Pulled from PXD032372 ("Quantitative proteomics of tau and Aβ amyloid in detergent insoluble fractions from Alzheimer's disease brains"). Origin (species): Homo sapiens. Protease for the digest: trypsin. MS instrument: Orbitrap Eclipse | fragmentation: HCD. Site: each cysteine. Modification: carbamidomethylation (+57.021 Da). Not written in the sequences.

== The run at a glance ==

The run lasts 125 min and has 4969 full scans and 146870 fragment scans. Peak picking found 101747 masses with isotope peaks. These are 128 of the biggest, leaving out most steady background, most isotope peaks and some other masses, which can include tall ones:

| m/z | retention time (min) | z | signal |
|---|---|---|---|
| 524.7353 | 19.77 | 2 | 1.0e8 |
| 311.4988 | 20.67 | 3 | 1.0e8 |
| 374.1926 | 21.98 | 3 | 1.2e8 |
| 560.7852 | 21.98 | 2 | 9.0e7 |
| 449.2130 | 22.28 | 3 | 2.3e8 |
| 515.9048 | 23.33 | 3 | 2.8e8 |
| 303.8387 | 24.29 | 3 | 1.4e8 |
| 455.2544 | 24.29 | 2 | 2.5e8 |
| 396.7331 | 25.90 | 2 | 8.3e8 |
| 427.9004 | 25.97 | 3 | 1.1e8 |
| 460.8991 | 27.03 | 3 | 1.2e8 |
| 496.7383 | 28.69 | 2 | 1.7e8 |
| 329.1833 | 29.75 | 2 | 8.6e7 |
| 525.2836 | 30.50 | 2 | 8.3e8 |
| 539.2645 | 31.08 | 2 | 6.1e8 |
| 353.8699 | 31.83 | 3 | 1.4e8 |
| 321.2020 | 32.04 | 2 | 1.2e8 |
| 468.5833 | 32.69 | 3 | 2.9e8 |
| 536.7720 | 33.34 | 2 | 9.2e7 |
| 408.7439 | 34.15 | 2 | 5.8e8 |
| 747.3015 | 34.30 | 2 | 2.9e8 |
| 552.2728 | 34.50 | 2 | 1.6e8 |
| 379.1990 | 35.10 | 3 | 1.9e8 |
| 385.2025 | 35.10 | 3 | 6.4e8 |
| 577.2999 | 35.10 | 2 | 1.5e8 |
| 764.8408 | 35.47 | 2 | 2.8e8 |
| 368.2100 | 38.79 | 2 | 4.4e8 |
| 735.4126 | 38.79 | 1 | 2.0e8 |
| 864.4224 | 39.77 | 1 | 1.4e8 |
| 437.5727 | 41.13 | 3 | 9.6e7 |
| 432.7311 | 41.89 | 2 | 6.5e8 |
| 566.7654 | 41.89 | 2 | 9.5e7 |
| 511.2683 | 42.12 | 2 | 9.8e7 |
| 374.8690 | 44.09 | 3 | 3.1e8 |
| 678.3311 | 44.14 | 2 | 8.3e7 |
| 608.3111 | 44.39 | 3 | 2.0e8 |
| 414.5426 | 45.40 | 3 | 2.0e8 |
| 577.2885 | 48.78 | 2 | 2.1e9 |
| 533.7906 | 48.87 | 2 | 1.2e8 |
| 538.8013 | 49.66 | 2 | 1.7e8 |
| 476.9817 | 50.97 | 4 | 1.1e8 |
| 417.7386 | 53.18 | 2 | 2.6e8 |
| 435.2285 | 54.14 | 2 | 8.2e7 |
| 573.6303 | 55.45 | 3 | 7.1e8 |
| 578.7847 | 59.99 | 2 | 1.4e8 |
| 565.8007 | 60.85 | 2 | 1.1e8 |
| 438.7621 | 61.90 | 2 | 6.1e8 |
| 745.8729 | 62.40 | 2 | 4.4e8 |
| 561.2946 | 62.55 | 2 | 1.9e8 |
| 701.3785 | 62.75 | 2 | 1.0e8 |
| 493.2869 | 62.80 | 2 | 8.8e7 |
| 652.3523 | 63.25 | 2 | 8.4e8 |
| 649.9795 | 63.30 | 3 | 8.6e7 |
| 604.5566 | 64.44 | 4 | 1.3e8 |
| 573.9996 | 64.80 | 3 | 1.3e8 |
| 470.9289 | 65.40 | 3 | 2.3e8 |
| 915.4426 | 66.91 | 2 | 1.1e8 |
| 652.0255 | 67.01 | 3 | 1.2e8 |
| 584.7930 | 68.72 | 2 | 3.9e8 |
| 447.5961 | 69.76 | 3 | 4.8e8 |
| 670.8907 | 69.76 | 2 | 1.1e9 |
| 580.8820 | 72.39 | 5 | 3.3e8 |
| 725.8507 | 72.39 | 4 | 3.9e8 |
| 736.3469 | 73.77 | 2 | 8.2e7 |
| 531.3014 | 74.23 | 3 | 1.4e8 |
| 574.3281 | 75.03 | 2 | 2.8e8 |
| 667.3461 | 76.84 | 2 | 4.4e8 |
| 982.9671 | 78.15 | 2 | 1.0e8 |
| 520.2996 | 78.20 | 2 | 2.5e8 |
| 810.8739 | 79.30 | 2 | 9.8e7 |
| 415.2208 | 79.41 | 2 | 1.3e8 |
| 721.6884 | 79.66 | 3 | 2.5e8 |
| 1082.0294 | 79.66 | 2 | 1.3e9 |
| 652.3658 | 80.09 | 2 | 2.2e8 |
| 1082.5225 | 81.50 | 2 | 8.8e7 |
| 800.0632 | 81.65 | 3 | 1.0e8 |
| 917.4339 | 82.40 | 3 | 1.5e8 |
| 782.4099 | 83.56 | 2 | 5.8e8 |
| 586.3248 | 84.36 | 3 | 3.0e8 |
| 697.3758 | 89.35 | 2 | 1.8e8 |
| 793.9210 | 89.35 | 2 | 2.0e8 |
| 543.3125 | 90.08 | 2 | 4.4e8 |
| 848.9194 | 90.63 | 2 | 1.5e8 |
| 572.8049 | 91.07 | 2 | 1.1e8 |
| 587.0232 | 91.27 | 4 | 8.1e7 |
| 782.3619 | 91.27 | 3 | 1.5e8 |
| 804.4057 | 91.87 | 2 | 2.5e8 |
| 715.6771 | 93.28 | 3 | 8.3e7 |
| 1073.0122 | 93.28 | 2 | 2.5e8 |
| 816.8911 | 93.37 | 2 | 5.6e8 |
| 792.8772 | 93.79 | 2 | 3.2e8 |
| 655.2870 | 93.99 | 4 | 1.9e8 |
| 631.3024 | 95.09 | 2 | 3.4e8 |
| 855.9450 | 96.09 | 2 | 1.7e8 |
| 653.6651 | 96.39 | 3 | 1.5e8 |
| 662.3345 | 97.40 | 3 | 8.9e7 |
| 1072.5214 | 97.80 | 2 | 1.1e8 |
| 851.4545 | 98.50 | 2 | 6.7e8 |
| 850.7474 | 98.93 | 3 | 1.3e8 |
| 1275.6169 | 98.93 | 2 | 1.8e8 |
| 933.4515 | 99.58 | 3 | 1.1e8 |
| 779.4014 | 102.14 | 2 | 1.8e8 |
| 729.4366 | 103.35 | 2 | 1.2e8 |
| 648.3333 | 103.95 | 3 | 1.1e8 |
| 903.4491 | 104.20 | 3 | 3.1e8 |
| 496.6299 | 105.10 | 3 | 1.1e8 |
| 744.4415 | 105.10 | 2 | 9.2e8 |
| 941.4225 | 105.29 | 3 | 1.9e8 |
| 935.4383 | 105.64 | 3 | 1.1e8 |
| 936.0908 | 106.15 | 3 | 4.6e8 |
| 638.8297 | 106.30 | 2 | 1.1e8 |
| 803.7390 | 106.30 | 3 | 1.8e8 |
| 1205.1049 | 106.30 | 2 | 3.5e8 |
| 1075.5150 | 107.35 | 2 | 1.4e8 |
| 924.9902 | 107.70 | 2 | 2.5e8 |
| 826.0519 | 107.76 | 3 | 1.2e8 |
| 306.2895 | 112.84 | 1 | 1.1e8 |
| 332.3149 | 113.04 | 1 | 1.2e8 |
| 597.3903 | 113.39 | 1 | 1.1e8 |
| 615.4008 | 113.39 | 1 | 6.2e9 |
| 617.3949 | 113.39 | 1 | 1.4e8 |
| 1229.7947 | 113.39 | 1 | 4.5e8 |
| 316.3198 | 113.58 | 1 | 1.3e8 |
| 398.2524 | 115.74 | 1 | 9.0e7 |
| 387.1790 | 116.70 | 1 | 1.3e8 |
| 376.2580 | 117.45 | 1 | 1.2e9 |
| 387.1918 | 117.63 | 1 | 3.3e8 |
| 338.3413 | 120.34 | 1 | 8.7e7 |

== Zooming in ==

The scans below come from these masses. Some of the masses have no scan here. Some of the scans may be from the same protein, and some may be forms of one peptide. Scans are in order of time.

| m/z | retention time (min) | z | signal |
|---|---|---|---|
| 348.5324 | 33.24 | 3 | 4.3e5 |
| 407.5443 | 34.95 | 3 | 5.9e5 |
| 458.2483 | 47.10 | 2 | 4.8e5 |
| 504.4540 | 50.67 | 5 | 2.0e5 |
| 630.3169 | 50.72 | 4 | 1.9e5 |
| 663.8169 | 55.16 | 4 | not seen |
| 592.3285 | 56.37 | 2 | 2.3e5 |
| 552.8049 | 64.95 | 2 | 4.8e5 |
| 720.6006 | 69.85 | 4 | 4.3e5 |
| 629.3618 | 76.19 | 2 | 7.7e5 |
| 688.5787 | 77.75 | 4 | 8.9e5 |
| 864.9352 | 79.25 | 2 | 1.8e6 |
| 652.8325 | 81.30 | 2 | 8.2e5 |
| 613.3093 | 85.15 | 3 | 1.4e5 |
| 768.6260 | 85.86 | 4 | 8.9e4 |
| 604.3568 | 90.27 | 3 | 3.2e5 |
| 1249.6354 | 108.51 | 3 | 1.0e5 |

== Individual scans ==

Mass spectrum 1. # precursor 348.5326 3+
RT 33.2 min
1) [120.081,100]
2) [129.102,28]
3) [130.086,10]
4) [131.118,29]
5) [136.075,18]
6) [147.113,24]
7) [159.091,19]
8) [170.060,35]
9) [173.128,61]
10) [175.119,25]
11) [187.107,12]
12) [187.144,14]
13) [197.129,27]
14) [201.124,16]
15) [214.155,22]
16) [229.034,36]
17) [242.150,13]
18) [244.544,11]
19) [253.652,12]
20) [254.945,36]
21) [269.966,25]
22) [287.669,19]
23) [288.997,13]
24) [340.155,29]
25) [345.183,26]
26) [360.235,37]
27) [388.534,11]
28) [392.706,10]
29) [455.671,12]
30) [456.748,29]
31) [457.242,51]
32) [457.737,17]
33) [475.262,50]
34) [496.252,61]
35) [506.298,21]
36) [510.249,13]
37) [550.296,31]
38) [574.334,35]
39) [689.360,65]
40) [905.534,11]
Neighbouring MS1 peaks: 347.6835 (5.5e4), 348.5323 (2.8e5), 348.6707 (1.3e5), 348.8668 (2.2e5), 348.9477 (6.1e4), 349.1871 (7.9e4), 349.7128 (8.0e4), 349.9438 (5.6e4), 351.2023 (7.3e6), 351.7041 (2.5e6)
Fragment ions: y1-H2O = 129.102 | y1-NH3 = 130.086 | y1 = 147.113 | a2 = 214.155 | b2 = 242.150 | y5^2 = 287.669 | y6^2 = 345.183 | y3 = 360.235 | y8-H2O^2 = 456.748 | y8-NH3^2 = 457.242 | y4 = 475.262 | y5 = 574.334 | y6 = 689.360
Peptide call: LQIDVDGRK [99%]

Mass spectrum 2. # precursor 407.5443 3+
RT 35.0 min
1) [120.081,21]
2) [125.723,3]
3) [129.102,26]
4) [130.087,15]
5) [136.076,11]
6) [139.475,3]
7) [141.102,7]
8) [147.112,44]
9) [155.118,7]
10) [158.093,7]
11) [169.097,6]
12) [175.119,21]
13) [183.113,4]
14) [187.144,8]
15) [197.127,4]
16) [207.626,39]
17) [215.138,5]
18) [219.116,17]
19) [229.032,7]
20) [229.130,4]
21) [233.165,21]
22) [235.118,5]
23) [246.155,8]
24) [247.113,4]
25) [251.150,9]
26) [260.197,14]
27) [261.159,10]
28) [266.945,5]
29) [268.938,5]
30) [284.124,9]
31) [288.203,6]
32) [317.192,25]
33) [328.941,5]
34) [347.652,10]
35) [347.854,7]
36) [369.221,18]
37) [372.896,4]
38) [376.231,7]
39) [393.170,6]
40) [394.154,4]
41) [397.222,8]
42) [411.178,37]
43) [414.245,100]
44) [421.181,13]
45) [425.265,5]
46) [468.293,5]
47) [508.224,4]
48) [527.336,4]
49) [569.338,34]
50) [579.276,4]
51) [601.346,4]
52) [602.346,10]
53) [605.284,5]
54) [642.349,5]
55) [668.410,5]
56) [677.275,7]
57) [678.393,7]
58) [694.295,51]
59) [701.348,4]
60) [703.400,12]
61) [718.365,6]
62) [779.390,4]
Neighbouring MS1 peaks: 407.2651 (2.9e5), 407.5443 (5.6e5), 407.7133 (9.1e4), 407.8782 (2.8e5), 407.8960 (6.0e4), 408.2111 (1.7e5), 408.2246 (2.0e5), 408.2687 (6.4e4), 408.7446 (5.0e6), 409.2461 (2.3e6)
Fragment ions: internal PA-CO = 141.102 | y1-NH3 = 158.093 | internal PA = 169.097 | y1 = 175.119 | y4^2 = 207.626 | y2-NH3 = 229.130 | internal HP = 235.118 | y2 = 246.155 | internal IH = 251.150 | internal PAD = 284.124 | y3 = 317.192 | b6^2 = 347.652 | b3-H2O = 393.170 | y4-NH3 = 397.222 | b3 = 411.178 | y4 = 414.245 | internal HPAD = 421.181 | b4 = 508.224 | y5 = 527.336 | b5 = 579.276 | y6 = 642.349 | b6 = 694.295
Peptide call: CIHPADIPAAR [99%]

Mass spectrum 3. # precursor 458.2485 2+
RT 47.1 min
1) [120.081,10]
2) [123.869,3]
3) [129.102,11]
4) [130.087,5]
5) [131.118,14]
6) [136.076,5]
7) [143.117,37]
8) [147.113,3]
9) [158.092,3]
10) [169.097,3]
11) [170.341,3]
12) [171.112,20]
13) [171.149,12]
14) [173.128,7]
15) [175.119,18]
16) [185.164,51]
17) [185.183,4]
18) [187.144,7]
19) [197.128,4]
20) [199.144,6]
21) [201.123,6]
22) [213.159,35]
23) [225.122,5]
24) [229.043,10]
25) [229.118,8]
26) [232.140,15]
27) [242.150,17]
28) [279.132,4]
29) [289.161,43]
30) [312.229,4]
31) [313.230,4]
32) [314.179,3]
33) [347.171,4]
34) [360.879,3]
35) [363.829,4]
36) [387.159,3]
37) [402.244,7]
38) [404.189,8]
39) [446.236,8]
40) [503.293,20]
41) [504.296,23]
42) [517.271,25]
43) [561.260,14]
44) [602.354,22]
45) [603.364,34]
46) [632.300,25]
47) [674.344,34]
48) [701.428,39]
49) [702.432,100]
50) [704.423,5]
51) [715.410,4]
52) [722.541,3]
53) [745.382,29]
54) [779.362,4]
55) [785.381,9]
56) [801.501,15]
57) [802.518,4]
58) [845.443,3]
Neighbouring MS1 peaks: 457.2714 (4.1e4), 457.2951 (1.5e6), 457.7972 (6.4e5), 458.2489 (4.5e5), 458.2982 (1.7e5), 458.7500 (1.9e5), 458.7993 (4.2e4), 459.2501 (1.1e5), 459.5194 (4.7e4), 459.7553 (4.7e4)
Against scan 1, the neutral mass is about 128.09 Da lighter. Recurring here: that scan's b2. Shifted by that mass: that scan's y3 to 232.140 (y2 here), y4 to 347.171 (y3 here), y5 to 446.236 (y4 here), y6 to 561.260 (y5 here).
Fragment ions: y1-NH3 = 158.092 | y1 = 175.119 | b2-NH3 = 225.122 | y2 = 232.140 | b2 = 242.150 | y3 = 347.171 | y4 = 446.236 | y5 = 561.260 | y6 = 674.344 | y7-NH3 = 785.381
Peptide call: LQIDVDGR [99%]

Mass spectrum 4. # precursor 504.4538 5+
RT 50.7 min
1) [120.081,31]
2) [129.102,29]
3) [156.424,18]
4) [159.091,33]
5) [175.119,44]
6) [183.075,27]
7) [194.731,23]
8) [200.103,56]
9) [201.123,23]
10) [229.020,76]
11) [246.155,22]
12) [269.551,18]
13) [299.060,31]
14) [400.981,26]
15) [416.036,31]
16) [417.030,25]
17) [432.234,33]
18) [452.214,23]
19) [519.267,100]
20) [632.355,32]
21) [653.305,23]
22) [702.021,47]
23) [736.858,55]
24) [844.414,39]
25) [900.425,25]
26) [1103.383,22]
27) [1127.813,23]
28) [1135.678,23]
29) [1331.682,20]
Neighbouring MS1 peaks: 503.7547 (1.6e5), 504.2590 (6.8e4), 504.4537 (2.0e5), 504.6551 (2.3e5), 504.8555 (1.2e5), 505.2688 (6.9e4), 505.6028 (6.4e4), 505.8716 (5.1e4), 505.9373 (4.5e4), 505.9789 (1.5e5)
Fragment ions: immonium W = 159.091 | y1 = 175.119 | b2-NH3 = 183.075 | b2 = 200.103 | internal LS = 201.123 | y2 = 246.155 | y3 = 432.234 | y4 = 519.267 | y5 = 632.355 | y18^3 = 702.021
Peptide call: AQSQPESDKDHERPLPALSWAR [90%]

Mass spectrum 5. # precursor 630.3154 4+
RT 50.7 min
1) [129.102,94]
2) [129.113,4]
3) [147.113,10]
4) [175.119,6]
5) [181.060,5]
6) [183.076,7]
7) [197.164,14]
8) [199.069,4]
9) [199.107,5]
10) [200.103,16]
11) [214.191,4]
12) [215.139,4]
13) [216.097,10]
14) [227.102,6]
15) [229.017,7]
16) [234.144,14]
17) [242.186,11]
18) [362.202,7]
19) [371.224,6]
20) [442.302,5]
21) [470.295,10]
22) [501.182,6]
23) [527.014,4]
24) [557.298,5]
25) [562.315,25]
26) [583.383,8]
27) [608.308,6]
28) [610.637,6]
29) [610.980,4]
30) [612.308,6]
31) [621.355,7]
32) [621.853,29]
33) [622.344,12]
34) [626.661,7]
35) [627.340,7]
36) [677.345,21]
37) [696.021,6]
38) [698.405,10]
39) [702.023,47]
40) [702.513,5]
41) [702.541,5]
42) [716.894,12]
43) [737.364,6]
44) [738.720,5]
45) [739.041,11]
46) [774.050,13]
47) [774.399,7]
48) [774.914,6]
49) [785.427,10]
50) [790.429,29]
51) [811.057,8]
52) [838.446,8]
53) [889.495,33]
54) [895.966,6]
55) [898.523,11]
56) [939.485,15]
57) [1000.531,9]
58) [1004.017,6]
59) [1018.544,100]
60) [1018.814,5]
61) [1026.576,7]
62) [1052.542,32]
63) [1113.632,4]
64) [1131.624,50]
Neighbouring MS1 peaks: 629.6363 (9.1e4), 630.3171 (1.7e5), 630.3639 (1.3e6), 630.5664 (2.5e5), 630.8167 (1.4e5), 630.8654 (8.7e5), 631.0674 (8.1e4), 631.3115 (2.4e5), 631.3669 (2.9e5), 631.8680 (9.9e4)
The same neutral mass as scan 4, in a different charge state and at about the same time. The peaks in common include scan 4's b2, y1 and y18^3.
Fragment ions: immonium R = 129.113 | y1 = 175.119 | b2-NH3 = 183.076 | b2 = 200.103 | y16^3 = 626.661 | y18^3 = 702.023 | y12^2 = 716.894 | y13^2 = 774.399 | y14^2 = 838.446 | y15^2 = 895.966 | y16^2 = 939.485 | y17^2 = 1004.017 | y18^2 = 1052.542
Peptide call: AQSQPESDKDHERPLPALSWAR [90%]
Probably mixed in: KIEVLDSLQSK/2 at m/z 630.36, with y1 = 147.113 | y2 = 234.144 | b2 = 242.186 | y3 = 362.202 | b4 = 470.295 | y5 = 562.315 | b5 = 583.383 | y6 = 677.345 | b6 = 698.405 | y7 = 790.429 | y8 = 889.495 | b8 = 898.523 | y9 = 1018.544 | b9 = 1026.576 | y10 = 1131.624

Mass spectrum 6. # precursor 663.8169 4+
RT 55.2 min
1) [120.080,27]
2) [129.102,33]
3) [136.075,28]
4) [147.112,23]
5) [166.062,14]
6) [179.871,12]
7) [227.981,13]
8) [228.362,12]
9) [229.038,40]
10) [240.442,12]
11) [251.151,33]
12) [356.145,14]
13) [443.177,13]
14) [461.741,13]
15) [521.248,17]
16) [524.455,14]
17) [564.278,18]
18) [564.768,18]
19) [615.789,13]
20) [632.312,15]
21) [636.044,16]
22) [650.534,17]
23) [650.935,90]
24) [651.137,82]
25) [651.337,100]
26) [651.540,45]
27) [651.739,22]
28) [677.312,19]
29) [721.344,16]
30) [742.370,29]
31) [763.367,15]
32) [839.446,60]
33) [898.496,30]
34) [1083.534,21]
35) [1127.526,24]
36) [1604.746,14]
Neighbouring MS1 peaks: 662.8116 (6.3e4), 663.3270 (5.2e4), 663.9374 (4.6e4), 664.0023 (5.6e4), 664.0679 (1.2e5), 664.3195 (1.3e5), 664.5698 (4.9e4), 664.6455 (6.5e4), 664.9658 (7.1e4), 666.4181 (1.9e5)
Fragment ions: immonium F = 120.080 | y1-H2O = 129.102 | immonium Y = 136.075 | y1 = 147.112 | b2 = 251.151 | internal PEE = 356.145 | internal PEES = 443.177 | internal PSHAQ = 521.248 | b9^2 = 564.278 | b11^2 = 677.312 | y7 = 742.370 | y14^2 = 763.367 | y8 = 839.446 | b9 = 1127.526
Peptide call: IHYNSHFEVPEESPFPSHAQATK [90%]

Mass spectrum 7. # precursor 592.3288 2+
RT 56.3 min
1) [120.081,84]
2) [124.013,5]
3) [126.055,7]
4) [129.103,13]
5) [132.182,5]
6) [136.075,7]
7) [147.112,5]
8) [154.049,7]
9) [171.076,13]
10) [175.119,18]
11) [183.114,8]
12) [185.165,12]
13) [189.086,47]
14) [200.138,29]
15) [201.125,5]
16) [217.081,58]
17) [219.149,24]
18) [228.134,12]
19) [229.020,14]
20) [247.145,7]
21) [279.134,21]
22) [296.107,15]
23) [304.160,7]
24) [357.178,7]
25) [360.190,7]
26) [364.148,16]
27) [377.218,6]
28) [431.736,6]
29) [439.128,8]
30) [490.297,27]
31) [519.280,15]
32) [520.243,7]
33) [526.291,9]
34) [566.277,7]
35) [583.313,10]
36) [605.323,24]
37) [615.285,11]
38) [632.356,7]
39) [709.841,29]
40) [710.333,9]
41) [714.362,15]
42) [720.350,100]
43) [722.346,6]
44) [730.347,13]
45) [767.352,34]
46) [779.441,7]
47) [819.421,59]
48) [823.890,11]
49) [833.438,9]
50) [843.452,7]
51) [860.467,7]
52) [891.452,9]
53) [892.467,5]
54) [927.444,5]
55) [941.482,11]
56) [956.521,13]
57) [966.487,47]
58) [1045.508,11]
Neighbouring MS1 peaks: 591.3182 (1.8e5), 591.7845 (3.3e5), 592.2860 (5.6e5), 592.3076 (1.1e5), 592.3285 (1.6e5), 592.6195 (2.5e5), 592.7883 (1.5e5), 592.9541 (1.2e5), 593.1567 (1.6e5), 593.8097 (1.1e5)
Fragment ions: y1-H2O = 129.103 | y1 = 147.112 | a2 = 200.138 | b2 = 228.134 | y6 = 526.291 | y7 = 583.313 | y8 = 730.347 | y9-CH4SO = 779.441 | y9 = 843.452 | b9-NH3 = 892.467 | y10 = 956.521
Peptide call: NIILM(+15.99)GPPGAGK [85%]
Probably mixed in: SEFVDDITTR/2 at m/z 591.78, with y1 = 175.119 | b2 = 217.081 | b3 = 364.148 | y4 = 490.297 | y5 = 605.323 | y6 = 720.350 | y7 = 819.421 | y8 = 966.487

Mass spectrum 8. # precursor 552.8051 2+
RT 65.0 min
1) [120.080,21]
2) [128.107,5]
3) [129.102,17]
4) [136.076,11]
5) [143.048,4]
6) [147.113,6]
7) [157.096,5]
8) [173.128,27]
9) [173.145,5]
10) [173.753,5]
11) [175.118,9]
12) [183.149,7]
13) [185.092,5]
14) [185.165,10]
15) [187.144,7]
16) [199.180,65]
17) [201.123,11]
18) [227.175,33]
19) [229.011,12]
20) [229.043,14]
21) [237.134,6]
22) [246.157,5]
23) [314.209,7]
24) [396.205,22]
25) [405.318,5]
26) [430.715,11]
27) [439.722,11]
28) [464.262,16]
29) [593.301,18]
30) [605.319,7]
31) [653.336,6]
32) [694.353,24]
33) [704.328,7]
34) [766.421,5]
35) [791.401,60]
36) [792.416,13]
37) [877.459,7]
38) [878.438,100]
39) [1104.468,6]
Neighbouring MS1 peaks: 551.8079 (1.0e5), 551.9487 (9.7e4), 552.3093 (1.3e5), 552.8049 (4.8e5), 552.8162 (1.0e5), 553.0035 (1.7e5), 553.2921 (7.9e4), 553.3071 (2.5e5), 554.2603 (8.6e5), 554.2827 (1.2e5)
Fragment ions: immonium F = 120.080 | internal SP-CO = 157.096 | internal LS-CO = 173.128 | y1 = 175.118 | internal SP = 185.092 | a2 = 199.180 | internal LS = 201.123 | b2 = 227.175 | y2 = 246.157 | b3 = 314.209 | y7^2 = 396.205 | y8-H2O^2 = 430.715 | y8^2 = 439.722 | y4 = 464.262 | y5 = 593.301 | y6 = 694.353 | y7 = 791.401 | y8 = 878.438
Peptide call: LLSPTEAFAR [99%]

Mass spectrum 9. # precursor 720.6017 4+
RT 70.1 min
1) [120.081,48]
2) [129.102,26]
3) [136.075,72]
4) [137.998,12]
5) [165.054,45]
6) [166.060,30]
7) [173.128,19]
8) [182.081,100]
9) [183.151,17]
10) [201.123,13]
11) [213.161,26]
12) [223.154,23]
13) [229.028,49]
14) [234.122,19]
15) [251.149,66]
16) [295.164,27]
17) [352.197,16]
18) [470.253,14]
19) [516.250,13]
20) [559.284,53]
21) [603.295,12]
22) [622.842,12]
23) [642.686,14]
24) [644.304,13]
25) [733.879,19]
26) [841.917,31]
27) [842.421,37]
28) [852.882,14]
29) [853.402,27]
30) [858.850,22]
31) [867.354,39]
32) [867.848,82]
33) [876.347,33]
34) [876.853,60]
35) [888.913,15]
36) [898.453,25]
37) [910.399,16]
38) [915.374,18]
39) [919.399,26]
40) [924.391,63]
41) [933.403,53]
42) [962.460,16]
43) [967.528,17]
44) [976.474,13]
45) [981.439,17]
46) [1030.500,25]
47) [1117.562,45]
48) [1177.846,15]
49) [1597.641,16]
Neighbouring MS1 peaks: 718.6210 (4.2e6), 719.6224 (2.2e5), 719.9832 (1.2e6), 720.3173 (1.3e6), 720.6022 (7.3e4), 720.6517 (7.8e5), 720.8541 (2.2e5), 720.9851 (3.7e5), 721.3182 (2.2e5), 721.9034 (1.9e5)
Fragment ions: immonium F = 120.081 | immonium Y = 136.075 | y4 = 470.253 | y14^2 = 733.879 | y16^2 = 841.917 | y16^2+i = 842.421 | b14^2 = 852.882 | y17^2 = 898.453 | b7-H2O = 919.399 | y9 = 967.528
Peptide call: KYQTQCQFLSEGYAAHLAALEASHR [90%]

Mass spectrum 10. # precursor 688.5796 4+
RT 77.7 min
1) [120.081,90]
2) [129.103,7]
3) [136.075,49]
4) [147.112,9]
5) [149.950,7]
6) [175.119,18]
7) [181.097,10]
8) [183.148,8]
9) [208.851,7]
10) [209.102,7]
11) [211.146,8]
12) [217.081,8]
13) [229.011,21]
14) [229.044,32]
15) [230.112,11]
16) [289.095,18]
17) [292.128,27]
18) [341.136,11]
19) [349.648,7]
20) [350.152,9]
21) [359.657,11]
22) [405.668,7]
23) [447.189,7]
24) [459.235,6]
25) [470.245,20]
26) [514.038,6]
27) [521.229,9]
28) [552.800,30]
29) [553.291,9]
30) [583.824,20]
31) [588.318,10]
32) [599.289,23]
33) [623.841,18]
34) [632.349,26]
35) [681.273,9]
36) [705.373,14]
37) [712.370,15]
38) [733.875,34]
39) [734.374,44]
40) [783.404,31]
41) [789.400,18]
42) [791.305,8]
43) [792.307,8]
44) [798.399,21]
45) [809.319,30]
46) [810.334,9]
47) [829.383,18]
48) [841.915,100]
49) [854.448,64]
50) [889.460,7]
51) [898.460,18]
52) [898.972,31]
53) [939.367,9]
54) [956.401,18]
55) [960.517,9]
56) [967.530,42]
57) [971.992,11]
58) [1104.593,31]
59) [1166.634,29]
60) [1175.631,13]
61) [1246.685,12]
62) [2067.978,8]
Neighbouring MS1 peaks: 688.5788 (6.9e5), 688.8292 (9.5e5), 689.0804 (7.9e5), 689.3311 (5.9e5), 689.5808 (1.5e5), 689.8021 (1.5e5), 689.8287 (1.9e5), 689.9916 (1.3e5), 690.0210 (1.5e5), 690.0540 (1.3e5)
Relative to scan 9, the neutral mass is about 128.09 Da lighter. The peaks in common include scan 9's y4, y9, y14^2, y16^2 and y17^2.
Fragment ions: immonium F = 120.081 | immonium Y = 136.075 | y1 = 175.119 | internal AH = 209.102 | internal SE = 217.081 | internal QT = 230.112 | internal QC = 289.095 | b2 = 292.128 | y4 = 470.245 | b4 = 521.229 | y10^2 = 552.800 | y11^2 = 588.318 | y5 = 599.289 | y12^2 = 623.841 | b5 = 681.273 | y13^2 = 705.373 | y6 = 712.370 | y14^2 = 733.875 | y14^2+i = 734.374 | y7 = 783.404 | y15-H2O^2 = 789.400 | b6-H2O = 791.305 | b6-NH3 = 792.307 | y15^2 = 798.399 | b6 = 809.319 | y16^2 = 841.915 | y8 = 854.448 | y17-H2O^2 = 889.460 | y17^2 = 898.460 | b7-NH3 = 939.367 | b7 = 956.401 | y9 = 967.530 | y18^2 = 971.992 | y10 = 1104.593 | y11 = 1175.631 | y12 = 1246.685
Peptide call: YQTQCQFLSEGYAAHLAALEASHR [99%]

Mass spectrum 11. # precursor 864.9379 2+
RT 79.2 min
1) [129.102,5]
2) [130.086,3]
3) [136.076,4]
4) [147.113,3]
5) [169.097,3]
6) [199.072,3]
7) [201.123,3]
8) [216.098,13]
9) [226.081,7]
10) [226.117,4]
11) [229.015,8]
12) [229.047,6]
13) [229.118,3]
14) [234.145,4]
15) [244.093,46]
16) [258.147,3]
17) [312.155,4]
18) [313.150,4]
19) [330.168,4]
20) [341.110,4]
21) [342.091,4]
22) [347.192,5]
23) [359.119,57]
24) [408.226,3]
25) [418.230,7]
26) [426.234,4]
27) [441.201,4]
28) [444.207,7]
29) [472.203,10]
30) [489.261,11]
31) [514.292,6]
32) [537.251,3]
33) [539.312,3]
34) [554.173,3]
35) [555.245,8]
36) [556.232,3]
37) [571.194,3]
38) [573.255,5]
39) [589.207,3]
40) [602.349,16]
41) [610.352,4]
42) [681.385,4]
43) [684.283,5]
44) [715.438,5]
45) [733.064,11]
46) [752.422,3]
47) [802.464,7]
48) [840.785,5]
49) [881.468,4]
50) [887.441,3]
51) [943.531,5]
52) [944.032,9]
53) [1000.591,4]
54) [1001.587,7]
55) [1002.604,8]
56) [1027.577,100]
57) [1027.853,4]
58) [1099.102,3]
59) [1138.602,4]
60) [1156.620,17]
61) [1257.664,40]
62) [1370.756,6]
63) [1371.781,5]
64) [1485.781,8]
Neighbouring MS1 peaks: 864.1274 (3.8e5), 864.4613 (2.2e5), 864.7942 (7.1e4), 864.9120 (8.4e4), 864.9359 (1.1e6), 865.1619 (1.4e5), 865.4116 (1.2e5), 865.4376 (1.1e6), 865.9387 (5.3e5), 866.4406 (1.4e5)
Fragment ions: y1-H2O = 129.102 | y1-NH3 = 130.086 | y1 = 147.113 | internal SI = 201.123 | a2 = 216.098 | b2-H2O = 226.081 | internal PQ = 226.117 | internal DI = 229.118 | b2 = 244.093 | y2-H2O = 258.147 | internal PQS = 313.150 | y3-NH3 = 330.168 | b3-H2O = 341.110 | b3-NH3 = 342.091 | y3 = 347.192 | b3 = 359.119 | y4 = 418.230 | internal PQSI = 426.234 | a4 = 444.207 | b4 = 472.203 | y5 = 489.261 | y10^2 = 514.292 | b5-H2O = 555.245 | b5 = 573.255 | y6 = 602.349 | internal PQSILA = 610.352 | b6-H2O = 684.283 | y7 = 715.438 | y8 = 802.464 | y10 = 1027.577 | y11-H2O = 1138.602 | y11 = 1156.620 | y12 = 1257.664 | y13 = 1370.756 | y14 = 1485.781
Peptide call: NEDITEPQSILAAAEK [99%]

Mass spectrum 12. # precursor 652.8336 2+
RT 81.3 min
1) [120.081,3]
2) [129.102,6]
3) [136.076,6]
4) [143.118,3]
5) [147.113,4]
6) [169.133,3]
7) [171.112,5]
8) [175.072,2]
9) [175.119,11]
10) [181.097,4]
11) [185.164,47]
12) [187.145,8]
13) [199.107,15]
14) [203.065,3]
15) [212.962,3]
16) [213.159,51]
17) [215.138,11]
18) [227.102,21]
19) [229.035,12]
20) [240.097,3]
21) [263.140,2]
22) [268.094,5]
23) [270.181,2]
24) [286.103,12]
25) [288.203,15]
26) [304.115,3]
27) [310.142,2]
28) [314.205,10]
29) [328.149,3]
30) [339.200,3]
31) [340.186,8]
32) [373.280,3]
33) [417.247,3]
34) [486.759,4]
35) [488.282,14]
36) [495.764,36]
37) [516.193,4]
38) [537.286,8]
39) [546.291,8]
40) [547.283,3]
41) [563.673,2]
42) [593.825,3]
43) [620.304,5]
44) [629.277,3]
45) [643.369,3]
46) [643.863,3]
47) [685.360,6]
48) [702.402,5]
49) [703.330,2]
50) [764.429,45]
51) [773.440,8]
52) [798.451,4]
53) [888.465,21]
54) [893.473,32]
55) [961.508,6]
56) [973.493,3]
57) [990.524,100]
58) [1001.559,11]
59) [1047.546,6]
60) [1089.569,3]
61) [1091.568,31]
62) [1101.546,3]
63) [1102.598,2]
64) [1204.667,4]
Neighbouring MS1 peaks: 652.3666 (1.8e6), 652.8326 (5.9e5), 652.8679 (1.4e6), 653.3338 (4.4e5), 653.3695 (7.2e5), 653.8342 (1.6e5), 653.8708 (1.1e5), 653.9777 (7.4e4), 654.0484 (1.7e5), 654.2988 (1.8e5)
Fragment ions: y1-H2O = 129.102 | y1 = 147.113 | a2 = 175.072 | b2 = 203.065 | b3-H2O = 286.103 | b3 = 304.115 | y3 = 373.280 | y6 = 702.402 | y7 = 773.440 | y8 = 888.465 | y9 = 1001.559 | y10 = 1102.598
Peptide call: DSTLDAAEEIIK [90%]
Probably mixed in: VLTPELYAELR/2 at m/z 652.37, with y1 = 175.119 | b2 = 213.159 | y2 = 288.203 | b3 = 314.205 | y3 = 417.247 | y4 = 488.282 | y6 = 764.429 | y7 = 893.473 | y8 = 990.524 | y9 = 1091.568

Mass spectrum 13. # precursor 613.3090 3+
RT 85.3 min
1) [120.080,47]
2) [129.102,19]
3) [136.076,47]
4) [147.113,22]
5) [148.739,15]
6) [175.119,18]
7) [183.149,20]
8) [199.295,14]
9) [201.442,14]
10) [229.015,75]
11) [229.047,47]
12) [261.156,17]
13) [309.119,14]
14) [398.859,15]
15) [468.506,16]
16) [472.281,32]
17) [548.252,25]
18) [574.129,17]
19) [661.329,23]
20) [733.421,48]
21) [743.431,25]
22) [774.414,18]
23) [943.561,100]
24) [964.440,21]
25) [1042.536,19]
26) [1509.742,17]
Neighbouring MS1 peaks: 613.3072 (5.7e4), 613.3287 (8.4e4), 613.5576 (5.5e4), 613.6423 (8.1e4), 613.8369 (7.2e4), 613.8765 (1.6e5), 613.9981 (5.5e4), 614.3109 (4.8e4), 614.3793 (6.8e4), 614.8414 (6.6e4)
Fragment ions: -
Peptide call: not identified

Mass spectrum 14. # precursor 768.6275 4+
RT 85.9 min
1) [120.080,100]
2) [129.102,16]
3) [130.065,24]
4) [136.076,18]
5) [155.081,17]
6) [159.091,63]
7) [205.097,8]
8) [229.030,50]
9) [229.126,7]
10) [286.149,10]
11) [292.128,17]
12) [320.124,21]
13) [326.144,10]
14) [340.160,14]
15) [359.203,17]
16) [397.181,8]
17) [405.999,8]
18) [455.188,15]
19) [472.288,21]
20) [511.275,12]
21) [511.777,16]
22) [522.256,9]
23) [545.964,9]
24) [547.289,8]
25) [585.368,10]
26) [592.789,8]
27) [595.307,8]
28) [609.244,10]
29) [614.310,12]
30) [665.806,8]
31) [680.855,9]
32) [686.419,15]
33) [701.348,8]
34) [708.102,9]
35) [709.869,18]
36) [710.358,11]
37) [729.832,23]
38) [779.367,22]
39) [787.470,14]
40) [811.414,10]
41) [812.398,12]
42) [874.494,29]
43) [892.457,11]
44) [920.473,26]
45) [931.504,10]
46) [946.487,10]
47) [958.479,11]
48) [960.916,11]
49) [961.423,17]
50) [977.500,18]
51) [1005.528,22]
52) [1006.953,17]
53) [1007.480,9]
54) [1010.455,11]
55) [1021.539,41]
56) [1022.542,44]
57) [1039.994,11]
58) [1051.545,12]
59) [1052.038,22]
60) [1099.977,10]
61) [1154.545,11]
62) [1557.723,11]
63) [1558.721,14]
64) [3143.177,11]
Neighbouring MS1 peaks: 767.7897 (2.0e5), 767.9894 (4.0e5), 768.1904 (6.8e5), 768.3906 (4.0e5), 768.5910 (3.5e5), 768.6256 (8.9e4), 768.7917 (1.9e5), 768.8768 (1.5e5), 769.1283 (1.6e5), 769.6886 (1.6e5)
Fragment ions: immonium Y = 136.076 | immonium W = 159.091 | internal PGGGG = 326.144 | y3 = 359.203 | internal PGGGGE = 455.188 | y4 = 472.288 | y5 = 585.368 | y10^2 = 595.307 | b11^2 = 665.806 | y13^2 = 680.855 | y6 = 686.419 | b12^2 = 729.832 | b13^2 = 779.367 | y7 = 787.470 | y8 = 874.494 | b13 = 1557.723 | b13+i = 1558.721
Peptide call: SCHQGLAYHYLQVPGGGGEWSTTLLSPR [90%]

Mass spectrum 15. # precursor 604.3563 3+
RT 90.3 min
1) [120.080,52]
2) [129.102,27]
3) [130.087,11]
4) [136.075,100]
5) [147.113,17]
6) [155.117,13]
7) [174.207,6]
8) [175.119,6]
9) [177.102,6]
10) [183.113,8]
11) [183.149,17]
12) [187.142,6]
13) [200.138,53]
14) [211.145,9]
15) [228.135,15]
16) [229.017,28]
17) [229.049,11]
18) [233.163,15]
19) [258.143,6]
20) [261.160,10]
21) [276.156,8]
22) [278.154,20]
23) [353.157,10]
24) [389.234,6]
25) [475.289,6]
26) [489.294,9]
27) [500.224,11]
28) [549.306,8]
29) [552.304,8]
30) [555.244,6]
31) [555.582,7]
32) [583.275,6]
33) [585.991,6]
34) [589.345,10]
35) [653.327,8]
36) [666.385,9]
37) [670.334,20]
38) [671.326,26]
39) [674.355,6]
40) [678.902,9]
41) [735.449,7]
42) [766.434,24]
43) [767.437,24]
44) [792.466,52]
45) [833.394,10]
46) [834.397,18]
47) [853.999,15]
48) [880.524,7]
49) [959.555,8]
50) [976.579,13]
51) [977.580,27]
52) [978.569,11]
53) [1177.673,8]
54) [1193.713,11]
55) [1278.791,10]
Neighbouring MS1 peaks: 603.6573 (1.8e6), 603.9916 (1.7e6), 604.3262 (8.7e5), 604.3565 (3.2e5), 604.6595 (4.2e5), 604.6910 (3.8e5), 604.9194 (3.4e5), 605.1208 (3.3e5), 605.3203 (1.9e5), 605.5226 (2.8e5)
Fragment ions: y1-H2O = 129.102 | y1-NH3 = 130.087 | y1 = 147.113 | a2 = 200.138 | b2 = 228.135 | y2 = 278.154 | b8^2 = 475.289 | y5 = 549.306 | y12^2 = 678.902 | y13^2 = 735.449 | y14^2 = 792.466 | y9 = 959.555
Peptide call: NINLQLRPSLITGIMK [99%]

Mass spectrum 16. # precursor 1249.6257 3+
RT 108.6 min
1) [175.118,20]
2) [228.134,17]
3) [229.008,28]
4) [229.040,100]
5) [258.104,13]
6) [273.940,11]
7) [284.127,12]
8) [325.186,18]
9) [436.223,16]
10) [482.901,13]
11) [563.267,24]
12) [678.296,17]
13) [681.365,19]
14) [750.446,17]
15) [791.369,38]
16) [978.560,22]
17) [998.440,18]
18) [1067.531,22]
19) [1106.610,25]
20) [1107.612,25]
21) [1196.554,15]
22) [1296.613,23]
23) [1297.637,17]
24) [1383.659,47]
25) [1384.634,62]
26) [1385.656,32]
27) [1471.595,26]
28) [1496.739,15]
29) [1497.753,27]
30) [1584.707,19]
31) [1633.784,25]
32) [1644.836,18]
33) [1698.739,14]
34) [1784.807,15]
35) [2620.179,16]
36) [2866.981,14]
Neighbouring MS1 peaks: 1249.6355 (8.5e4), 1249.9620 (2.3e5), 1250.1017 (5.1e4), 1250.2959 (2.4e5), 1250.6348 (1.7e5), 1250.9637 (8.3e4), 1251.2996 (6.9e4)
Fragment ions: y1 = 175.118 | b2 = 228.134 | internal PGAV = 325.186 | b4-H2O = 436.223 | y4 = 563.267 | y5 = 678.296 | b7 = 681.365 | y6 = 791.369 | b10 = 978.560 | y8 = 1067.531 | b11 = 1106.610 | b11+i = 1107.612 | y10 = 1296.613 | y11 = 1383.659 | y12 = 1496.739 | y12+i = 1497.753
Peptide call: VQEPGAVLLAQPGEALAEASGDFISTQYILDCVER [90%]

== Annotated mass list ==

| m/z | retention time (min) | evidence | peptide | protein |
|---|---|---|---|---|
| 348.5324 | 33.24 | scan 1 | LQIDVDGRK | NSUN2 |
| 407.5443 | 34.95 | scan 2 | CIHPADIPAAR | THNSL1 |
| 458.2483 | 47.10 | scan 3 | LQIDVDGR | NSUN2 |
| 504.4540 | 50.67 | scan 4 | AQSQPESDKDHERPLPALSWAR | PITPNM3 |
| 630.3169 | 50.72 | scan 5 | AQSQPESDKDHERPLPALSWAR | PITPNM3 |
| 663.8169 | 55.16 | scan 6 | IHYNSHFEVPEESPFPSHAQATK | DLGAP4 |
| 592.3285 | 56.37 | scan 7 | NIILM(+15.99)GPPGAGK | THNSL1 |
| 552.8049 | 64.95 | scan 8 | LLSPTEAFAR | DLGAP4 |
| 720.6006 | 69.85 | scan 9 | KYQTQCQFLSEGYAAHLAALEASHR | PITPNM3 |
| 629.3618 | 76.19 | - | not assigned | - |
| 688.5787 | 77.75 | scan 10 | YQTQCQFLSEGYAAHLAALEASHR | PITPNM3 |
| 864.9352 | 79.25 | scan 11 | NEDITEPQSILAAAEK | GSTK1 |
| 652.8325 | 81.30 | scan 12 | DSTLDAAEEIIK | KYAT3 |
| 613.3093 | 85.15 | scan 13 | not assigned | - |
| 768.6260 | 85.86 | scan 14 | SCHQGLAYHYLQVPGGGGEWSTTLLSPR | DLGAP4 |
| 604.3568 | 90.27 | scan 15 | NINLQLRPSLITGIMK | GSTK1 |
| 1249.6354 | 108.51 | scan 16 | VQEPGAVLLAQPGEALAEASGDFISTQYILDCVER | TERF2IP |

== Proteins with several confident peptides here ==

- Scans 1 and 3: 2 peptides of RNA cytosine C(5)-methyltransferase NSUN2 (NSUN2, Q08J23). These scans cover residues 249-257 of its 767 residues.
- Scans 2 and 7: 2 peptides of Threonine synthase-like 1 (THNSL1, Q8IYQ7). These scans cover residues 57-68 and 299-309 of its 743 residues.
- Scans 4, 5, 9 and 10: 3 peptides of Membrane-associated phosphatidylinositol transfer protein 3 (PITPNM3, Q9BZ71). These scans cover residues 867-891 and 944-965 of its 974 residues.
- Scans 6, 8 and 14: 3 peptides of Disks large-associated protein 4 (DLGAP4, Q9Y2H0). These scans cover residues 33-42, 74-96 and 322-349 of its 992 residues.
- Scans 11 and 15: 2 peptides of Glutathione S-transferase kappa 1 (GSTK1, Q9Y2Q3). These scans cover residues 34-49 and 129-144 of its 226 residues.